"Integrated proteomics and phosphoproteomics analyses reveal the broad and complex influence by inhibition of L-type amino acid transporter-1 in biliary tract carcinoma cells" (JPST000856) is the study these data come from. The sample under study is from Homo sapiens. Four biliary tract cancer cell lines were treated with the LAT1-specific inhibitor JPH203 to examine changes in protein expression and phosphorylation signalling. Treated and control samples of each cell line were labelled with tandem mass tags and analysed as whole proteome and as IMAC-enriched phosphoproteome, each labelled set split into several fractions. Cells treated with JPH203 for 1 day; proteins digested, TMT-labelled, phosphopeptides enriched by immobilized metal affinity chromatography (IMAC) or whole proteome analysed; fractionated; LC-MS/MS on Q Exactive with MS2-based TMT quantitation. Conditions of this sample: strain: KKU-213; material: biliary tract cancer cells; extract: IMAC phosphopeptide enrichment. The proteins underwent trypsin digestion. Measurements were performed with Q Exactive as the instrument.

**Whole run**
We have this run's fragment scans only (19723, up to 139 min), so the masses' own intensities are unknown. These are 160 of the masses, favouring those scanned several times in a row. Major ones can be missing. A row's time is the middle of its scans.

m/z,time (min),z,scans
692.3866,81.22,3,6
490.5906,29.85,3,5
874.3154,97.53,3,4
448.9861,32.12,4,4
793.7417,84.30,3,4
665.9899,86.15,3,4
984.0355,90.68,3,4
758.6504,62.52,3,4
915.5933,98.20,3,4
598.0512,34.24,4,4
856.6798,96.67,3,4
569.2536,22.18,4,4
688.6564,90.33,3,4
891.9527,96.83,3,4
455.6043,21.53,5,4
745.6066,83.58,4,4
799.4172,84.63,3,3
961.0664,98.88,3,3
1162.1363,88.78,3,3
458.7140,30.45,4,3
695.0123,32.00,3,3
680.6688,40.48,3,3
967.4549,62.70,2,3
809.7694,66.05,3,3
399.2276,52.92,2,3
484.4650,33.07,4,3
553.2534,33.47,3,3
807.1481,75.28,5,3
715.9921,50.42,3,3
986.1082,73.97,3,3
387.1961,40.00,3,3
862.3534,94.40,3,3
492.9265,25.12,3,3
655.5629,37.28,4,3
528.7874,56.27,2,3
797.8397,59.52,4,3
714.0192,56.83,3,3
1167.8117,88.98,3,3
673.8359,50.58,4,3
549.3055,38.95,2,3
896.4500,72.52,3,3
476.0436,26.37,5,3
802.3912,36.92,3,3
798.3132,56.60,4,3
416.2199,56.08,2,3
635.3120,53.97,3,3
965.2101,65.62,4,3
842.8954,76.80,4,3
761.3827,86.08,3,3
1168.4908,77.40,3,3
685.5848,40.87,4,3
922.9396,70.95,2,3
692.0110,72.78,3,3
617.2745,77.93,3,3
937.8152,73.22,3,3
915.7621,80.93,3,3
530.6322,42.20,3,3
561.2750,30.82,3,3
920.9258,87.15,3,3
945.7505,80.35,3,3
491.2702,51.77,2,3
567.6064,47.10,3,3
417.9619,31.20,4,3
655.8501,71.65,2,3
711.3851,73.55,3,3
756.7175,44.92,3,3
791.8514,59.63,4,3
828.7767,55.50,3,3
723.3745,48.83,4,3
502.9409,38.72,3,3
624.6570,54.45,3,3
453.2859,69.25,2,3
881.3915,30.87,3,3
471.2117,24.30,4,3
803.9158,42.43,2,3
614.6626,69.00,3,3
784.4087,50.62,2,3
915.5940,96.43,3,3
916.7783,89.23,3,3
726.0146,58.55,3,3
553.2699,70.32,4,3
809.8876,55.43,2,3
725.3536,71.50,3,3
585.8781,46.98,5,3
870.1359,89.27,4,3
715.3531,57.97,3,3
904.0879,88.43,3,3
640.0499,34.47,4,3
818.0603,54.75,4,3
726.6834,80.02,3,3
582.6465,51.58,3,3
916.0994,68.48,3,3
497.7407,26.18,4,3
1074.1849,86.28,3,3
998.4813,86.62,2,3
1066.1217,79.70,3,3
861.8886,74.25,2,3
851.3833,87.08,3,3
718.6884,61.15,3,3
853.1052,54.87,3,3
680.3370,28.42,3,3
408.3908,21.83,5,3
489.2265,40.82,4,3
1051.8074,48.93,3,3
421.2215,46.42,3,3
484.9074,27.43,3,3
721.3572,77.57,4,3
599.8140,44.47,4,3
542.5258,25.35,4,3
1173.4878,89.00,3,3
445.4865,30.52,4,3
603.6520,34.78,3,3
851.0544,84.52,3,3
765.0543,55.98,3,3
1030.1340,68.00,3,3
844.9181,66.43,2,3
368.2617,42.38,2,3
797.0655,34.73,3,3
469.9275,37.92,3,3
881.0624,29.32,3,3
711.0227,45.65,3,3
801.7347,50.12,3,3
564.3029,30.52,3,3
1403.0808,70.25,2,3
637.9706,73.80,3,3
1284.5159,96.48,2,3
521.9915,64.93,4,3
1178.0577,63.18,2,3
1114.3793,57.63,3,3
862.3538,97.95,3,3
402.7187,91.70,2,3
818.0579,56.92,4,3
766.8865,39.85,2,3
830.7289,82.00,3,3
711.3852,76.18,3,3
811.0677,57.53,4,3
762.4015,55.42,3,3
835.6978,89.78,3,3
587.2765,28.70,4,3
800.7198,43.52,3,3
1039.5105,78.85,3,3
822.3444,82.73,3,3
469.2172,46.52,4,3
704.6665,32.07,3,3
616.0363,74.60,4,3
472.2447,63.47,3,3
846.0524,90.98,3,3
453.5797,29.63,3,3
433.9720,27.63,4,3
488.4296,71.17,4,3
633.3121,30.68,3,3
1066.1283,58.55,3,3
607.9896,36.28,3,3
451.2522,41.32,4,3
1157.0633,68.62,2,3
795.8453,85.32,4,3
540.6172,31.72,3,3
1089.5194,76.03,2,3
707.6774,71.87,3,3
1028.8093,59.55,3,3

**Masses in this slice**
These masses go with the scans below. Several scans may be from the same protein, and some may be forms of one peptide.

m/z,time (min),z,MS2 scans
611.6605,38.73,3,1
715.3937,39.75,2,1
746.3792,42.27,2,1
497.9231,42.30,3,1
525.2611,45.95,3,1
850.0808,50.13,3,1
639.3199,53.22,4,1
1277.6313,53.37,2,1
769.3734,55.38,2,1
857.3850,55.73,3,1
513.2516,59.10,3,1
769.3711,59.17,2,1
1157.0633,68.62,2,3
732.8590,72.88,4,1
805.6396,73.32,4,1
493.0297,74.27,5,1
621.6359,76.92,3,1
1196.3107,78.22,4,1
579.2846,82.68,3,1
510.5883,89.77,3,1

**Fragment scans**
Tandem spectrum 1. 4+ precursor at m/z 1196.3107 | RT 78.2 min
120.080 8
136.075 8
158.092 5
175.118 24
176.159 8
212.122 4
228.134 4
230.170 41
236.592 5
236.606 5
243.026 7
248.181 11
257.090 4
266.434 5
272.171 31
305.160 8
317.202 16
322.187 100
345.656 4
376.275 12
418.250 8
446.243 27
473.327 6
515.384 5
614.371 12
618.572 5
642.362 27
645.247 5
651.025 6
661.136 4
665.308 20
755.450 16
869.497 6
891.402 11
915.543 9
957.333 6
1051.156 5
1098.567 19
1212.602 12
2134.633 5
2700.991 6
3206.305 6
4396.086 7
Fragment assignments: 175.118 [y1], 322.187 [y2], 665.308 [y5], 891.402 [y7], 317.202 [b1], 446.243 [b2], 642.362 [b4], 755.450 [b5], 869.497 [b6], 1098.567 [b8], 1212.602 [b9], 158.092 [y1-NH3], 305.160 [y2-NH3], 418.250 [a2], 614.371 [a4], 228.134 [internal IN], 120.080 [F immonium], 230.170 [whole tag]
Hits:
1) (tmt)-SEPVINNDNPLESNDEK(tmt)EGQEATC(cam)S(ph)RPQIVPEPMDFR picked at isotope +2: 0.30
2) (tmt)-SEPVINNDNPLES(ph)NDEK(tmt)EGQEATC(cam)SRPQIVPEPMDFR picked at isotope +2: 0.25
3) (tmt)-SEPVINNDNPLESNDEK(tmt)EGQEAT(ph)C(cam)SRPQIVPEPMDFR picked at isotope +2: 0.15
4) (tmt)-SEPVINNDNPLES(ph)N(deam)DEK(tmt)EGQEATC(cam)SRPQIVPEPMDFR picked at isotope +1: 0.10
Protein: Nuclear autoantigen Sp-100 (SP100, P23497)

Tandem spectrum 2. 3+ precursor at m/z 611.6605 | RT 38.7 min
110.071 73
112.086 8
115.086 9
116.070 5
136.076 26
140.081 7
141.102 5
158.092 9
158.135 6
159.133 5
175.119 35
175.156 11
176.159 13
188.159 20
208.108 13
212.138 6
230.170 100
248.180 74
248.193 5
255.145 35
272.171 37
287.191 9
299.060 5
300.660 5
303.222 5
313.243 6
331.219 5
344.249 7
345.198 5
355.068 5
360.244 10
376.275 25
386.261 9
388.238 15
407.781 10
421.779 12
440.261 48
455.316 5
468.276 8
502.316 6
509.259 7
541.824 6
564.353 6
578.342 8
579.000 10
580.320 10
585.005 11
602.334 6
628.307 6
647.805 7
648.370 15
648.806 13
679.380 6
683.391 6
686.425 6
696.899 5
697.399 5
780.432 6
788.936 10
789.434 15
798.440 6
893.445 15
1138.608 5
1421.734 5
Fragment assignments: 175.119 [y1], 272.171 [y2], 440.261 [y4], 287.191 [b1], 388.238 [b2], 421.779 [b4++], 578.342 [b7++], 158.092 [y1-NH3], 255.145 [y2-NH3], 580.320 [y6-H3PO4], 893.445 [y9-H3PO4], 648.370 [b9-H3PO4++], 696.899 [b10-H3PO4++], 360.244 [a2], 579.000 [precursor-H3PO4+++], 112.086 [R-NH3 immonium], 230.170 [whole tag], 697.399 [b10-H3PO4++ M+1]
Hits:
1) (tmt)-GTPK(tmt)PSEGT(ph)PAPR: 0.99
Protein: MICAL-like protein 1 (MICALL1, Q8N3F8)

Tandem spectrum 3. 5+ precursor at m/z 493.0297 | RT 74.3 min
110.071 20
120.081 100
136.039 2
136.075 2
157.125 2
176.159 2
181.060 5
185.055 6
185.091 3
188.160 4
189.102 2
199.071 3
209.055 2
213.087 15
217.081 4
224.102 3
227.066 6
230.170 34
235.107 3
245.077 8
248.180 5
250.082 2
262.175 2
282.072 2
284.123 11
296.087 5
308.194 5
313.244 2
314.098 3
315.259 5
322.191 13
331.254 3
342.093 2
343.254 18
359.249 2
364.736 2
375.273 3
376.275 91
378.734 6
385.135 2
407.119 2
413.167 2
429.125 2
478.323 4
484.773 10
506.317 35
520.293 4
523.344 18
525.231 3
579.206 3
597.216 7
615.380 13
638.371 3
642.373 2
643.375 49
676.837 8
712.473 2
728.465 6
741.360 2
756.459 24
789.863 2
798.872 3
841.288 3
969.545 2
Fragment assignments: 376.275 [y1], 523.344 [y2], 262.175 [y2++], 638.371 [y3], 343.254 [b1], 506.317 [b2], 643.375 [b3], 322.191 [b3++], 756.459 [b4], 378.734 [b4++], 484.773 [b6++], 520.293 [b7++], 359.249 [y1-NH3], 676.837 [b10-H3PO4++], 741.360 [b11-H3PO4++], 798.872 [b12-H3PO4++], 315.259 [a1], 478.323 [a2], 615.380 [a3], 728.465 [a4], 185.091 [internal PD-CO], 213.087 [internal PD], 217.081 [internal DE-CO], 227.066 [internal DE-H2O], 245.077 [internal DE], 284.123 [internal PDA], 413.167 [internal PDAE], 110.071 [H immonium], 120.081 [F immonium], 136.075 [Y immonium], 230.170 [whole tag]
Hits:
1) (tmt)-IYHLPDAES(ph)DEDEDFK(tmt): 0.99
Protein: Septin-2 (SEPTIN2, Q15019)

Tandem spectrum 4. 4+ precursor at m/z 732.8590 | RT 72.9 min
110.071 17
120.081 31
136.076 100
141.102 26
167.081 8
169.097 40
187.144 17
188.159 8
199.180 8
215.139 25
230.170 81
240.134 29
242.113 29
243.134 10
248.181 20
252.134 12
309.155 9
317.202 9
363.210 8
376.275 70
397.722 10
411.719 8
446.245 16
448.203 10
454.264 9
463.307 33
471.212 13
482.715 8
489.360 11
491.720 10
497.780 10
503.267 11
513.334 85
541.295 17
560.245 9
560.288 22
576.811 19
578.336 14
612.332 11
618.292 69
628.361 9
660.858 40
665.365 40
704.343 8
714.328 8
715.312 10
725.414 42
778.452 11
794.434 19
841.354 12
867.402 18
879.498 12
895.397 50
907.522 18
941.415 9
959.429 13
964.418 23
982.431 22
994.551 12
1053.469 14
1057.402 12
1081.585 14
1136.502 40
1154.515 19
Fragment assignments: 376.275 [y1], 513.334 [y2], 628.361 [y3], 725.414 [y4], 363.210 [y4++], 317.202 [b1], 446.245 [b2], 503.267 [b3], 618.292 [b4], 895.397 [b6], 982.431 [b7], 1053.469 [b8], 1154.515 [b9], 794.434 [y5-H3PO4], 397.722 [y5-H3PO4++], 907.522 [y6-H3PO4], 454.264 [y6-H3PO4++], 994.551 [y7-H3PO4], 497.780 [y7-H3PO4++], 1081.585 [y8-H3PO4], 541.295 [y8-H3PO4++], 576.811 [y9-H3PO4++], 612.332 [y10-H3PO4++], 660.858 [y11-H3PO4++], 714.328 [b5-H2O], 715.312 [b5-NH3], 964.418 [b7-H2O], 1136.502 [b9-H2O], 867.402 [a6], 141.102 [internal PA-CO], 169.097 [internal PA], 187.144 [internal TL-CO], 215.139 [internal TL], 240.134 [internal PAA], 243.134 [internal LE], 110.071 [H immonium], 136.076 [Y immonium], 230.170 [whole tag]
Hits:
1) (tmt)-SEGDNYSATLLEPAASSLS(ph)PDHK(tmt) picked at isotope +1: 0.99
Protein: PALM2-AKAP2 fusion protein (PALM2AKAP2, Q9Y2D5)

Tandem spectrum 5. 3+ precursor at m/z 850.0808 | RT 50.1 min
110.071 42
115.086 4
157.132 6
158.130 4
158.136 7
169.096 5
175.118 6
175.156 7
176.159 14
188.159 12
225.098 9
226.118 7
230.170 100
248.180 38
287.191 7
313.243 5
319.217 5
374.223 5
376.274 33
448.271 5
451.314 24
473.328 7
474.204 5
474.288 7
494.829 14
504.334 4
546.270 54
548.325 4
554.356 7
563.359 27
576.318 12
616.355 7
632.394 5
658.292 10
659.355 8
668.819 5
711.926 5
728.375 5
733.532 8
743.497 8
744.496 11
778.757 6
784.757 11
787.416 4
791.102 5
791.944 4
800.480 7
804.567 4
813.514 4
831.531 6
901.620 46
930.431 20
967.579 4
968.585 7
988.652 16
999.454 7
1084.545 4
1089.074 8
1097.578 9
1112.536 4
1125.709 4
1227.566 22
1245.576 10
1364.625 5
Fragment assignments: 376.274 [y1], 733.532 [y2], 804.567 [y3], 901.620 [y4], 451.314 [y4++], 988.652 [y5], 494.829 [y5++], 1125.709 [y6], 563.359 [y6++], 287.191 [b1], 374.223 [b2], 546.270 [b4], 659.355 [b5], 554.356 [y6-H2O++], 711.926 [y9-H3PO4++], 728.375 [b6-H3PO4], 930.431 [b8-H3PO4], 169.096 [internal PA], 225.098 [internal HS], 110.071 [H immonium], 230.170 [whole tag]
Hits:
1) (tmt)-GSGDIS(ph)SDS(ph)IDHSPAK(tmt)K(tmt): 0.70
2) (tmt)-GSGDISS(ph)DS(ph)IDHSPAK(tmt)K(tmt): 0.25
Protein: Histone-lysine N-methyltransferase SUV39H2 (SUV39H2, Q9H5I1)

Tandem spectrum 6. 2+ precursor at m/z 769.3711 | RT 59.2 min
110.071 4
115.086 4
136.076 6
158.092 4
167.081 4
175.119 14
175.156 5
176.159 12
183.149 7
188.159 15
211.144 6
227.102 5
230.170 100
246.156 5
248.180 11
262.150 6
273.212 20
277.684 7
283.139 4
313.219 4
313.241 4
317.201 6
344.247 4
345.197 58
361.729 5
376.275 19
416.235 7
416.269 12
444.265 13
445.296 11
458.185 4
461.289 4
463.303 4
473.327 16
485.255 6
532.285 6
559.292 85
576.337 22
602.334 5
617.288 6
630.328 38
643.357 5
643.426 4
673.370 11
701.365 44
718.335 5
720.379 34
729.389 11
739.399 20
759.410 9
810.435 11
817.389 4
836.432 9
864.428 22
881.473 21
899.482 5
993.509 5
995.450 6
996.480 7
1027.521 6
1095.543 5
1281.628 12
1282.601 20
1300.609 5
Fragment assignments: 376.275 [y1], 345.197 [b1], 444.265 [b2], 559.292 [b3], 630.328 [b4], 701.365 [b5], 864.428 [b6], 445.296 [y2-H3PO4], 576.337 [y3-H3PO4], 739.399 [y4-H3PO4], 810.435 [y5-H3PO4], 881.473 [y6-H3PO4], 317.201 [a1], 416.269 [a2], 602.334 [a4], 673.370 [a5], 836.432 [a6], 720.379 [precursor-H3PO4++], 136.076 [Y immonium], 230.170 [whole tag]
Hits:
1) (tmt)-DVDAAYMS(ph)K(tmt): 0.99
Protein: Keratin, type II cytoskeletal 7 (KRT7, P08729) (or a close relative)

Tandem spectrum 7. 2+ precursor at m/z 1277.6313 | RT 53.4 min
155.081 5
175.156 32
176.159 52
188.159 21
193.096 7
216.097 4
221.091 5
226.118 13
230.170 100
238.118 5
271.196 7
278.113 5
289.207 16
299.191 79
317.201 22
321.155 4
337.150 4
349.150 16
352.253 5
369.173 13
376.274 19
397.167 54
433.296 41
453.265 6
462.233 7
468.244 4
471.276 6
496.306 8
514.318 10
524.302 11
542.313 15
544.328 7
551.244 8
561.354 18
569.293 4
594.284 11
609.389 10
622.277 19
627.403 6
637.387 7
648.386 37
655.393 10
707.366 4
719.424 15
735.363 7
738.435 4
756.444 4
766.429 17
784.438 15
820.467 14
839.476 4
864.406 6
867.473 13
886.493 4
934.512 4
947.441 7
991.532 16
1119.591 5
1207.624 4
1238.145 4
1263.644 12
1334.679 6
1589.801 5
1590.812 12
Fragment assignments: 376.274 [y1], 433.296 [y2], 561.354 [y3], 648.386 [y4], 719.424 [y5], 820.467 [y6], 934.512 [y7], 991.532 [y8], 1119.591 [y9], 1263.644 [y11], 1334.679 [y12], 1589.801 [y15], 397.167 [b1], 551.244 [b3], 622.277 [b4], 735.363 [b5], 864.406 [b6], 544.328 [y3-NH3], 453.265 [b3-H3PO4], 524.302 [b4-H3PO4], 637.387 [b5-H3PO4], 766.429 [b6-H3PO4], 867.473 [b7-H3PO4], 947.441 [b7-H2O], 369.173 [a1], 594.284 [a4], 707.366 [a5], 155.081 [internal PG], 216.097 [internal SQ], 226.118 [internal PGA], 468.244 [internal PGALE], 569.293 [internal PGALET], 230.170 [whole tag]
Hits:
1) (tmt)-S(ph)PGALETPSAAGSQGNTASQGK(tmt): 0.99
Protein: PALM2-AKAP2 fusion protein (PALM2AKAP2, Q9Y2D5)

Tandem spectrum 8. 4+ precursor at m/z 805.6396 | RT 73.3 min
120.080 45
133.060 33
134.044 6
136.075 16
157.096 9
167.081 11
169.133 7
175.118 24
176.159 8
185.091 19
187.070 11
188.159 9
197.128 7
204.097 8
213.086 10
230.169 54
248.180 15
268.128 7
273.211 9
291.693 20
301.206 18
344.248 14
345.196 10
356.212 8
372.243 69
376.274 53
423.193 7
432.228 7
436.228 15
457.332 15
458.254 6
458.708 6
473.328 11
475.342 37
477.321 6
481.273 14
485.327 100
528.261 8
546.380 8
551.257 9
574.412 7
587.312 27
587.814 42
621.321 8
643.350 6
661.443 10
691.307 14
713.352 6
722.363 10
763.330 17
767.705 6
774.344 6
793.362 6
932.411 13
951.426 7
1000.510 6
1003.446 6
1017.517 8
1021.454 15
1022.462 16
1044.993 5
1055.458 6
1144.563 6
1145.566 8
Fragment assignments: 376.274 [y1], 475.342 [y2], 574.412 [y3], 661.443 [y4], 793.362 [y12++], 345.196 [b1], 432.228 [b2], 691.307 [b5], 1021.454 [b9], 457.332 [y2-H2O], 774.344 [b6-H2O], 932.411 [b8-H2O], 1003.446 [b9-H2O], 230.169 [whole tag], 1022.462 [b9 M+1]
Hits:
1) (tmt)-DSGSDTASAIIPSTTPSVDS(ph)DDESVVK(tmt) picked at isotope +1: 0.20
2) (tmt)-DSGSDTASAIIPSTTPS(ph)VDSDDESVVK(tmt) picked at isotope +1: 0.20
3) (tmt)-DSGSDT(ph)ASAIIPSTTPSVDSDDESVVK(tmt) picked at isotope +1: 0.15
4) (tmt)-DSGSDTASAIIPSTT(ph)PSVDSDDESVVK(tmt) picked at isotope +1: 0.15
Protein: Rab11 family-interacting protein 1 (RAB11FIP1, Q6WKZ4), if the peptide is right

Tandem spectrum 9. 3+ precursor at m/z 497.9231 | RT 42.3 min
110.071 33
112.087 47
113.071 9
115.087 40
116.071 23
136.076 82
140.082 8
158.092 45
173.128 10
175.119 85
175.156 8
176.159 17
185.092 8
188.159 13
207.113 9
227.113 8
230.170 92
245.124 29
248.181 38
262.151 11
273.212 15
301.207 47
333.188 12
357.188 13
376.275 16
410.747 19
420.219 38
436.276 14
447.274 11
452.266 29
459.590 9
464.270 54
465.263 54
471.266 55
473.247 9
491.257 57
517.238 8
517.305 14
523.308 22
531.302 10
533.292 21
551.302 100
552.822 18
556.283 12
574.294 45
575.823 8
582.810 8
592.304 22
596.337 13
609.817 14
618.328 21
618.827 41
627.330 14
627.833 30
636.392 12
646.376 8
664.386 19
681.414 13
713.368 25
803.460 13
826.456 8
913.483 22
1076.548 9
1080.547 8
Fragment assignments: 175.119 [y1], 262.151 [y2], 333.188 [y3], 420.219 [y4], 491.257 [y5], 301.207 [b1], 464.270 [b2], 551.302 [b3], 664.386 [b4], 410.747 [b5++], 158.092 [y1-NH3], 245.124 [y2-NH3], 473.247 [y5-H2O], 574.294 [y6-H3PO4], 533.292 [b3-H2O], 646.376 [b4-H2O], 803.460 [b5-NH3], 452.266 [b6-H3PO4++], 531.302 [b8-H3PO4++], 273.212 [a1], 436.276 [a2], 523.308 [a3], 636.392 [a4], 465.263 [precursor-H3PO4+++], 112.087 [R-NH3 immonium], 136.076 [Y immonium], 230.170 [whole tag]
Hits:
1) (tmt)-AYSIRT(ph)ASASR: 0.99
Protein: Keratin, type II cytoskeletal 7 (KRT7, P08729) (or a close relative)

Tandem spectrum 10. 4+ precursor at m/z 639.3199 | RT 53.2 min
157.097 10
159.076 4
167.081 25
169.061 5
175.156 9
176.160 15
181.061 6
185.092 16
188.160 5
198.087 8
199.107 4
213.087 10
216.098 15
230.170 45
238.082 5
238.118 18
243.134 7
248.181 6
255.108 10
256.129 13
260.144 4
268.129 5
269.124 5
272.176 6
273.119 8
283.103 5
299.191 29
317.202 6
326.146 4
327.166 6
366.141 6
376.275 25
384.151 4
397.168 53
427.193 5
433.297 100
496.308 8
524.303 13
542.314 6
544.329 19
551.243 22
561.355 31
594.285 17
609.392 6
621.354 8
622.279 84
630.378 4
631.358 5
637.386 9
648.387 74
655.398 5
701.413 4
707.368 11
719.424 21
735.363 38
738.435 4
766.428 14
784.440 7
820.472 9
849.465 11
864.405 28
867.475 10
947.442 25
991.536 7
Same neutral mass as scan 7, in a different charge state and at about the same time. Recurring here: scan 7's b6, y1, y2, y3, y4, y5, y6 and y8.
Fragment assignments: 376.275 [y1], 433.297 [y2], 561.355 [y3], 648.387 [y4], 719.424 [y5], 820.472 [y6], 991.536 [y8], 397.168 [b1], 551.243 [b3], 622.279 [b4], 735.363 [b5], 864.405 [b6], 544.329 [y3-NH3], 630.378 [y4-H2O], 631.358 [y4-NH3], 701.413 [y5-H2O], 524.303 [b4-H3PO4], 637.386 [b5-H3PO4], 766.428 [b6-H3PO4], 867.475 [b7-H3PO4], 947.442 [b7-H2O], 594.285 [a4], 707.368 [a5], 157.097 [internal PS-CO], 159.076 [internal SA], 167.081 [internal PS-H2O], 185.092 [internal PS], 198.087 [internal SQ-H2O], 199.107 [internal TP], 216.098 [internal SQ], 238.118 [internal PSA-H2O], 243.134 [internal LE], 255.108 [internal GSQ-H2O], 256.129 [internal PSA], 273.119 [internal GSQ], 327.166 [internal PSAA], 230.170 [whole tag]
Hits:
1) (tmt)-S(ph)PGALETPSAAGSQGNTASQGK(tmt): 0.99
Protein: PALM2-AKAP2 fusion protein (PALM2AKAP2, Q9Y2D5)

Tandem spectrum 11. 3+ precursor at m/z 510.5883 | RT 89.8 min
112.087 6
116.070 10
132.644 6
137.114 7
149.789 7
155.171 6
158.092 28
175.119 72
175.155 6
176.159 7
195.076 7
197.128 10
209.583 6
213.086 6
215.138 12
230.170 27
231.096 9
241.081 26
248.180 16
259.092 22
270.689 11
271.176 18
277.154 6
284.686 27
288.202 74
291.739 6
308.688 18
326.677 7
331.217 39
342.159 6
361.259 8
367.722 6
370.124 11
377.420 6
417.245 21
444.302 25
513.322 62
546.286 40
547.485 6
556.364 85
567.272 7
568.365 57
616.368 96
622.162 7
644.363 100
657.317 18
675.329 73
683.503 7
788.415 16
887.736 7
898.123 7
Fragment assignments: 175.119 [y1], 288.202 [y2], 417.245 [y3], 546.286 [y4], 675.329 [y5], 788.415 [y6], 331.217 [b1], 444.302 [b2], 158.092 [y1-NH3], 271.176 [y2-NH3], 657.317 [y5-H2O], 513.322 [b3-H3PO4], 644.363 [b4-H3PO4], 231.096 [internal EE-CO], 241.081 [internal EE-H2O], 259.092 [internal EE], 112.087 [R-NH3 immonium], 230.170 [whole tag]
Hits:
1) (tmt)-TLS(ph)MIEEEIR: 0.99
Protein: PALM2-AKAP2 fusion protein (PALM2AKAP2, Q9Y2D5)

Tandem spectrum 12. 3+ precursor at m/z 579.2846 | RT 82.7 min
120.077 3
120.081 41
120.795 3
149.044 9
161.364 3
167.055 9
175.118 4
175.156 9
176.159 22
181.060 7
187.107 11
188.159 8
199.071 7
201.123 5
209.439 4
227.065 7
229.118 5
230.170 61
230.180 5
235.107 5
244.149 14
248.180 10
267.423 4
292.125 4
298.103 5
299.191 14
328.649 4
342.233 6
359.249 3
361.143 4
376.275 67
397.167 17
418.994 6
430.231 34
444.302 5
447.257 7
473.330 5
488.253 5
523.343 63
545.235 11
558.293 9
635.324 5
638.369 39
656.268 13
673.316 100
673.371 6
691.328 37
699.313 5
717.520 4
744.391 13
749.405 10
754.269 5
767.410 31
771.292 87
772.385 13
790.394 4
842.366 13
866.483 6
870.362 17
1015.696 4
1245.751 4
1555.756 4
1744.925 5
Fragment assignments: 376.275 [y1], 523.343 [y2], 638.369 [y3], 767.410 [y4], 866.483 [y5], 397.167 [b1], 656.268 [b3], 771.292 [b4], 870.362 [b5], 359.249 [y1-NH3], 749.405 [y4-H2O], 430.231 [b2-H3PO4], 558.293 [b3-H3PO4], 673.316 [b4-H3PO4], 754.269 [b4-NH3], 772.385 [b5-H3PO4], 842.366 [a5], 201.123 [internal VE-CO], 229.118 [internal VE], 120.081 [F immonium], 230.170 [whole tag]
Hits:
1) (tmt)-S(ph)MQDVVEDFK(tmt): 0.99
Protein: Keratin, type II cytoskeletal 7 (KRT7, P08729) (or a close relative)

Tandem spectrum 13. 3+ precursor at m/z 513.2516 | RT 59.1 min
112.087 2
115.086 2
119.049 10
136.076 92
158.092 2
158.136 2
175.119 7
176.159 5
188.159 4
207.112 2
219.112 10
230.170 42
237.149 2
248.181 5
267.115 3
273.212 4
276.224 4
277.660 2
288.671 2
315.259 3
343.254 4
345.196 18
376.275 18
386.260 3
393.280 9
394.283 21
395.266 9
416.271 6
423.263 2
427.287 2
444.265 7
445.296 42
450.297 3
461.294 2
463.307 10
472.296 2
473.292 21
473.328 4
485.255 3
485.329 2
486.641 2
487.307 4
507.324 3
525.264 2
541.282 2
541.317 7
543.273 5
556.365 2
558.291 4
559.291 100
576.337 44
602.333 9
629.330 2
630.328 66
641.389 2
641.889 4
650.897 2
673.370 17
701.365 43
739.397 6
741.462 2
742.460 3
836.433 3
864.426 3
The same neutral mass as scan 6, at another charge and at about the same time. Recurring here: that scan's b1, b2, b3, b4, b5, b6 and y1.
Fragment assignments: 376.275 [y1], 543.273 [y2], 345.196 [b1], 444.265 [b2], 559.291 [b3], 630.328 [b4], 701.365 [b5], 864.426 [b6], 445.296 [y2-H3PO4], 525.264 [y2-H2O], 576.337 [y3-H3PO4], 288.671 [y3-H3PO4++], 739.397 [y4-H3PO4], 541.282 [b3-H2O], 416.271 [a2], 602.333 [a4], 673.370 [a5], 836.433 [a6], 136.076 [Y immonium], 230.170 [whole tag]
Hits:
1) (tmt)-DVDAAYMS(ph)K(tmt): 0.99
Protein: Keratin, type II cytoskeletal 7 (KRT7, P08729) (or a close relative)

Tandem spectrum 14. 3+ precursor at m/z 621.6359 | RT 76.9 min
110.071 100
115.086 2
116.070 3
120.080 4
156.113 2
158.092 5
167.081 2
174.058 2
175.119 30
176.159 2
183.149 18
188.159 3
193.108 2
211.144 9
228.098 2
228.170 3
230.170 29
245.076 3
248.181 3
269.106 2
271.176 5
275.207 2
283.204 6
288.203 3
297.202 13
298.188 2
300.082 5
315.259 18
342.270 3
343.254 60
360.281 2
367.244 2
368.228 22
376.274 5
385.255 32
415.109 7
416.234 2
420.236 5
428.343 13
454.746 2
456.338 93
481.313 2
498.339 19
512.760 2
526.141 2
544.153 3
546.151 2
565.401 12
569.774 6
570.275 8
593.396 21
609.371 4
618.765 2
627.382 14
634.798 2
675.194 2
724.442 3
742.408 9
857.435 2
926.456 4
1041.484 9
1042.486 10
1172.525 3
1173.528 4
Fragment assignments: 175.119 [y1], 288.203 [y2], 385.255 [y3], 498.339 [y4], 627.382 [y5], 742.408 [y6], 857.435 [y7], 343.254 [b1], 456.338 [b2], 593.396 [b3], 297.202 [b3++], 724.442 [b4], 420.236 [b5++], 618.765 [b8++], 158.092 [y1-NH3], 271.176 [y2-NH3], 367.244 [y3-H2O], 368.228 [y3-NH3], 481.313 [y4-NH3], 609.371 [y5-H2O], 926.456 [y8-H3PO4], 1041.484 [y9-H3PO4], 1172.525 [y10-H3PO4], 454.746 [b6-H3PO4++], 569.774 [b8-H3PO4++], 315.259 [a1], 428.343 [a2], 565.401 [a3], 183.149 [internal IP-CO], 211.144 [internal IP], 245.076 [internal DE], 269.106 [internal HM], 110.071 [H immonium], 230.170 [whole tag], 570.275 [b8-H3PO4++ M+1], 1042.486 [y9-H3PO4 M+1], 1173.528 [y10-H3PO4 M+1]
Hits:
1) (tmt)-LLHMDS(ph)DDEIPIR: 0.99
Protein: Centrosome and spindle pole-associated protein 1 (CSPP1, Q1MSJ5)

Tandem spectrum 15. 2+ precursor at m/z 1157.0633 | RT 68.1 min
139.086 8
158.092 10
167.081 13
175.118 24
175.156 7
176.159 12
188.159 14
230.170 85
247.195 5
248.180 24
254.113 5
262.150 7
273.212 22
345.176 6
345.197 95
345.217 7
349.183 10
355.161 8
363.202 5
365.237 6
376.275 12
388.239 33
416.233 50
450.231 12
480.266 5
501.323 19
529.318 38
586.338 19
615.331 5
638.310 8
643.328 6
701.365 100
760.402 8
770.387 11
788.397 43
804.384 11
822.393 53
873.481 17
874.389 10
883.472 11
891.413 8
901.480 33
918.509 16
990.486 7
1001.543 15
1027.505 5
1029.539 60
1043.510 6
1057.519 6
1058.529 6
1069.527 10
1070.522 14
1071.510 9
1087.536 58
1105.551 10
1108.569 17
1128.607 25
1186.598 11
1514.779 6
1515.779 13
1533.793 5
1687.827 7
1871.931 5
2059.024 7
Fragment assignments: 175.118 [y1], 262.150 [y2], 349.183 [y3], 450.231 [y4], 638.310 [y6], 822.393 [y8], 345.197 [b1], 416.233 [b2], 529.318 [b3], 586.338 [b4], 701.365 [b5], 788.397 [b6], 901.480 [b7], 1029.539 [b8], 1128.607 [b9], 158.092 [y1-NH3], 804.384 [y8-H2O], 891.413 [y9-H3PO4], 990.486 [y10-H3PO4], 1087.536 [y11-H3PO4], 1186.598 [y12-H3PO4], 1514.779 [y15-H3PO4], 770.387 [b6-H2O], 883.472 [b7-H2O], 388.239 [a2], 501.323 [a3], 760.402 [a6], 873.481 [a7], 1001.543 [a8], 230.170 [whole tag]
Hits:
1) (tmt)-DALGDSLQVPVS(ph)PSSTTSSR: 0.98
Protein: PALM2-AKAP2 fusion protein (PALM2AKAP2, Q9Y2D5)

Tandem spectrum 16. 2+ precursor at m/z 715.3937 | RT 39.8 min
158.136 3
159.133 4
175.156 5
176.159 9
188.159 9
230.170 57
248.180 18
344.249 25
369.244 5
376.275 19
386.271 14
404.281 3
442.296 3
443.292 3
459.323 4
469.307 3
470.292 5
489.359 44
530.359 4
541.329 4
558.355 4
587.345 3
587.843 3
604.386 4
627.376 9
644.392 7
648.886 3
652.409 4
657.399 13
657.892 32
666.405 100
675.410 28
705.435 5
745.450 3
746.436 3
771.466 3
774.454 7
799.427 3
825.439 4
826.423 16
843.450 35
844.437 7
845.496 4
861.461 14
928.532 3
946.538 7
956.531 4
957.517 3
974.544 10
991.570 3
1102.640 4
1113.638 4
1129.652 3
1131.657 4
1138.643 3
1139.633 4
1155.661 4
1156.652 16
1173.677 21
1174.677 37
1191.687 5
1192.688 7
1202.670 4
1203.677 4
Fragment assignments: 376.275 [y1], 489.359 [y2], 604.386 [y3], 705.435 [y4], 386.271 [b1], 558.355 [b3], 774.454 [y5-H3PO4], 845.496 [y6-H3PO4], 946.538 [y7-H3PO4], 469.307 [b2-H2O], 470.292 [b2-NH3], 541.329 [b3-NH3], 627.376 [b4-H3PO4], 843.450 [b6-H3PO4], 956.531 [b7-H3PO4], 459.323 [a2], 530.359 [a3], 666.405 [precursor-H3PO4++], 230.170 [whole tag]
Hits:
1) (tmt)-RTAS(ph)TDLK(tmt): 0.98
Protein: Rab11 family-interacting protein 1 (RAB11FIP1, Q6WKZ4)

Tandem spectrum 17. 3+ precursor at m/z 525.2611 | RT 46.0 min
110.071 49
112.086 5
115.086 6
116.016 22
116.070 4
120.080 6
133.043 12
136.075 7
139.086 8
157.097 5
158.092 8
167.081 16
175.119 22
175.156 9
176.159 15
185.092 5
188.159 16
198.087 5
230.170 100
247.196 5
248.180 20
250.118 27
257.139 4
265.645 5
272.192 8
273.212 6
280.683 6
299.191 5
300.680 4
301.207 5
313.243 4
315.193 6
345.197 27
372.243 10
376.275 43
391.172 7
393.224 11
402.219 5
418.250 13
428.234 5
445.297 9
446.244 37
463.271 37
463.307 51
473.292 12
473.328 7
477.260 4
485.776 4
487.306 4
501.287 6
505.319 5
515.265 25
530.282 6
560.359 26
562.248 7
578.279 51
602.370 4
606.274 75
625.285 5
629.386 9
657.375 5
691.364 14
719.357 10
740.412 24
Fragment assignments: 376.275 [y1], 463.307 [y2], 560.359 [y3], 280.683 [y3++], 345.197 [b1], 446.244 [b2], 606.274 [b3], 719.357 [b4], 445.297 [y2-H2O], 629.386 [y4-H3PO4], 315.193 [y4-H3PO4++], 428.234 [b2-H2O], 418.250 [a2], 578.279 [a3], 691.364 [a4], 133.043 [C(cam) immonium], 230.170 [whole tag]
Hits:
1) (tmt)-DTC(cam)IQS(ph)PSK(tmt): 0.99
Protein: Centromere protein C (CENPC, Q03188)

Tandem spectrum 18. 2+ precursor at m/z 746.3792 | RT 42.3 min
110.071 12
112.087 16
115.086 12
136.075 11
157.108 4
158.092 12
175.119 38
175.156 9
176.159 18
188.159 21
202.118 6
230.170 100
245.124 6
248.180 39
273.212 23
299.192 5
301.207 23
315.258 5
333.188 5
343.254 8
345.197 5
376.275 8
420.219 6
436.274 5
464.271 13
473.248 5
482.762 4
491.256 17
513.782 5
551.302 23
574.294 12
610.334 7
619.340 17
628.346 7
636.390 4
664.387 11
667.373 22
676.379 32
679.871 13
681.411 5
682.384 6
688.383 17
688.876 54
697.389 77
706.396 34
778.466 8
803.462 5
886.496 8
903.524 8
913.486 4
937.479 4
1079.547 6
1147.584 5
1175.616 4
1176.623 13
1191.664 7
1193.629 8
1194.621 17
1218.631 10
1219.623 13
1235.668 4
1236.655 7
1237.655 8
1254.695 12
Same neutral mass as scan 9, in a different charge state and at about the same time. The peaks in common include scan 9's b1, b2, b3, b4, y1, y3, y4 and y5.
Fragment assignments: 175.119 [y1], 333.188 [y3], 420.219 [y4], 491.256 [y5], 301.207 [b1], 464.271 [b2], 551.302 [b3], 664.387 [b4], 157.108 [y1-H2O], 158.092 [y1-NH3], 245.124 [y2-NH3], 473.248 [y5-H2O], 574.294 [y6-H3PO4], 803.462 [b5-NH3], 903.524 [b6-H3PO4], 610.334 [b10-H3PO4++], 273.212 [a1], 436.274 [a2], 636.390 [a4], 697.389 [precursor-H3PO4++], 112.087 [R-NH3 immonium], 136.075 [Y immonium], 230.170 [whole tag]
Hits:
1) (tmt)-AYSIRT(ph)ASASR: 0.98
Protein: Keratin, type II cytoskeletal 7 (KRT7, P08729) (or a close relative)

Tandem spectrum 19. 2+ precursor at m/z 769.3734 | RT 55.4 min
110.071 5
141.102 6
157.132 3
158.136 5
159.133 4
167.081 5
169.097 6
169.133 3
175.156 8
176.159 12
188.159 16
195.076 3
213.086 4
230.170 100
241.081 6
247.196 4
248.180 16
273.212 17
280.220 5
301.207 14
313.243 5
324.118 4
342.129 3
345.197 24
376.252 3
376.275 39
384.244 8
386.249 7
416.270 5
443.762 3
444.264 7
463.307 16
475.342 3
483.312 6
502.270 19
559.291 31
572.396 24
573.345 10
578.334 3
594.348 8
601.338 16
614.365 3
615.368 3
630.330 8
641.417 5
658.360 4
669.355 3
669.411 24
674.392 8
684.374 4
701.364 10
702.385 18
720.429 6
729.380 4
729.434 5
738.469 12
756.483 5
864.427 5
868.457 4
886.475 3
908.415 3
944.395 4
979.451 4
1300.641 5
The same neutral mass as scan 13, at another charge, but 4 min earlier. A modification may sit on another residue here, which would move the fragments between the two sites. The peaks in common include that scan's b1, b2, b3, b4, b5 and y1.
Fragment assignments: 376.275 [y1], 463.307 [y2], 594.348 [y3], 908.415 [y5], 979.451 [y6], 345.197 [b1], 444.264 [b2], 559.291 [b3], 630.330 [b4], 701.364 [b5], 944.395 [b6], 416.270 [a2], 230.170 [whole tag]
Hits:
1) (tmt)-DVDAAY(ph)MSK(tmt): 0.99
Protein: Keratin, type II cytoskeletal 7 (KRT7, P08729) (or a close relative)

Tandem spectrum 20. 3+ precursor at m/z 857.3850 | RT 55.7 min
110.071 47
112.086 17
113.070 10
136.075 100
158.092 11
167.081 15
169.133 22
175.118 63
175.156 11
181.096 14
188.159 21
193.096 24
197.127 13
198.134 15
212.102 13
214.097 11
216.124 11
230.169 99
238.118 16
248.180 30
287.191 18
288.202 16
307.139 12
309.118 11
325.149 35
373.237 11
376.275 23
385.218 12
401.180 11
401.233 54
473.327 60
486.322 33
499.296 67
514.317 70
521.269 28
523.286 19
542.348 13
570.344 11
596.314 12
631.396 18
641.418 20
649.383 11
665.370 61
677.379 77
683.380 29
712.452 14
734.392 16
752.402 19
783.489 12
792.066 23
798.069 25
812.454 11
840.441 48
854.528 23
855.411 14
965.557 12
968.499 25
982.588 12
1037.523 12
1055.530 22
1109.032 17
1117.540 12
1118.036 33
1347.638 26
Fragment assignments: 175.118 [y1], 288.202 [y2], 499.296 [y4], 287.191 [b1], 401.233 [b2], 514.317 [b3], 677.379 [b4], 840.441 [b5], 968.499 [b6], 1055.530 [b7], 1347.638 [b9], 158.092 [y1-NH3], 385.218 [y3-NH3], 665.370 [y6-H3PO4], 1037.523 [b7-H2O], 855.411 [b12-H3PO4++], 373.237 [a2], 486.322 [a3], 649.383 [a4], 212.102 [internal PN], 110.071 [H immonium], 112.086 [R-NH3 immonium], 136.075 [Y immonium], 230.169 [whole tag]
Hits:
1) (tmt)-GNIYYQSYEHRS(ph)PS(ph)PNIR: 0.60
2) (tmt)-GNIYYQSY(ph)EHRS(ph)PSPNIR: 0.20
3) (tmt)-GNIYYQSY(ph)EHRSPS(ph)PNIR: 0.05
Protein: BCLAF1 and THRAP3 family member 3 (BCLAF3, A2AJT9)

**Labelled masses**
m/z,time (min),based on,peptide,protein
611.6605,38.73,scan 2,(tmt)-GTPK(tmt)PSEGT(ph)PAPR,MICALL1
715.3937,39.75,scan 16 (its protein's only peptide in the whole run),(tmt)-RTAS(ph)TDLK(tmt),RAB11FIP1 (rests on one peptide)
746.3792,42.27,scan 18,(tmt)-AYSIRT(ph)ASASR,KRT7 (or a close relative)
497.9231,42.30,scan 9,(tmt)-AYSIRT(ph)ASASR,KRT7 (or a close relative)
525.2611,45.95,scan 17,(tmt)-DTC(cam)IQS(ph)PSK(tmt),CENPC
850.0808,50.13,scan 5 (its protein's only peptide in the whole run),(tmt)-GSGDIS(ph)SDS(ph)IDHSPAK(tmt)K(tmt) (site uncertain),SUV39H2 (rests on one peptide)
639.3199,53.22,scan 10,(tmt)-S(ph)PGALETPSAAGSQGNTASQGK(tmt),PALM2AKAP2
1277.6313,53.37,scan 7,(tmt)-S(ph)PGALETPSAAGSQGNTASQGK(tmt),PALM2AKAP2
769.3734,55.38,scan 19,(tmt)-DVDAAY(ph)MSK(tmt),KRT7 (or a close relative)
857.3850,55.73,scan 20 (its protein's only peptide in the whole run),(tmt)-GNIYYQSYEHRS(ph)PS(ph)PNIR (site uncertain),BCLAF3 (rests on one peptide)
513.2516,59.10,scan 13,(tmt)-DVDAAYMS(ph)K(tmt),KRT7 (or a close relative)
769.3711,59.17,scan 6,(tmt)-DVDAAYMS(ph)K(tmt),KRT7 (or a close relative)
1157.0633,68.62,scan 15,(tmt)-DALGDSLQVPVS(ph)PSSTTSSR,PALM2AKAP2
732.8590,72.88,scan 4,(tmt)-SEGDNYSATLLEPAASSLS(ph)PDHK(tmt) picked at isotope +1,PALM2AKAP2
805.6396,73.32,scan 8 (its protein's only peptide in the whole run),(tmt)-DSGSDTASAIIPSTTPSVDS(ph)DDESVVK(tmt) picked at isotope +1 (only a guess),"RAB11FIP1, if the peptide is right (rests on one peptide)"
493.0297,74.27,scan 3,(tmt)-IYHLPDAES(ph)DEDEDFK(tmt),SEPTIN2
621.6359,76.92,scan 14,(tmt)-LLHMDS(ph)DDEIPIR,CSPP1
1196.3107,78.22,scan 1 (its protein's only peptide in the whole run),(tmt)-SEPVINNDNPLESNDEK(tmt)EGQEATC(cam)S(ph)RPQIVPEPMDFR picked at isotope +2 (modification uncertain),SP100 (rests on one peptide)
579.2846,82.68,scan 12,(tmt)-S(ph)MQDVVEDFK(tmt),KRT7 (or a close relative)
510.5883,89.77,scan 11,(tmt)-TLS(ph)MIEEEIR,PALM2AKAP2

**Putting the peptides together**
- Scans 4, 7, 10, 11 and 15: 4 peptides of PALM2-AKAP2 fusion protein (PALM2AKAP2, Q9Y2D5). These scans cover residues 208-230, 372-391, 624-645 and 949-958 of its 1103 residues.
- Scans 6, 9, 12, 13, 18 and 19: 3 peptides of Keratin, type II cytoskeletal 7 (KRT7, P08729). These scans cover residues 168-177, 200-208 and 454-464 of its 469 residues.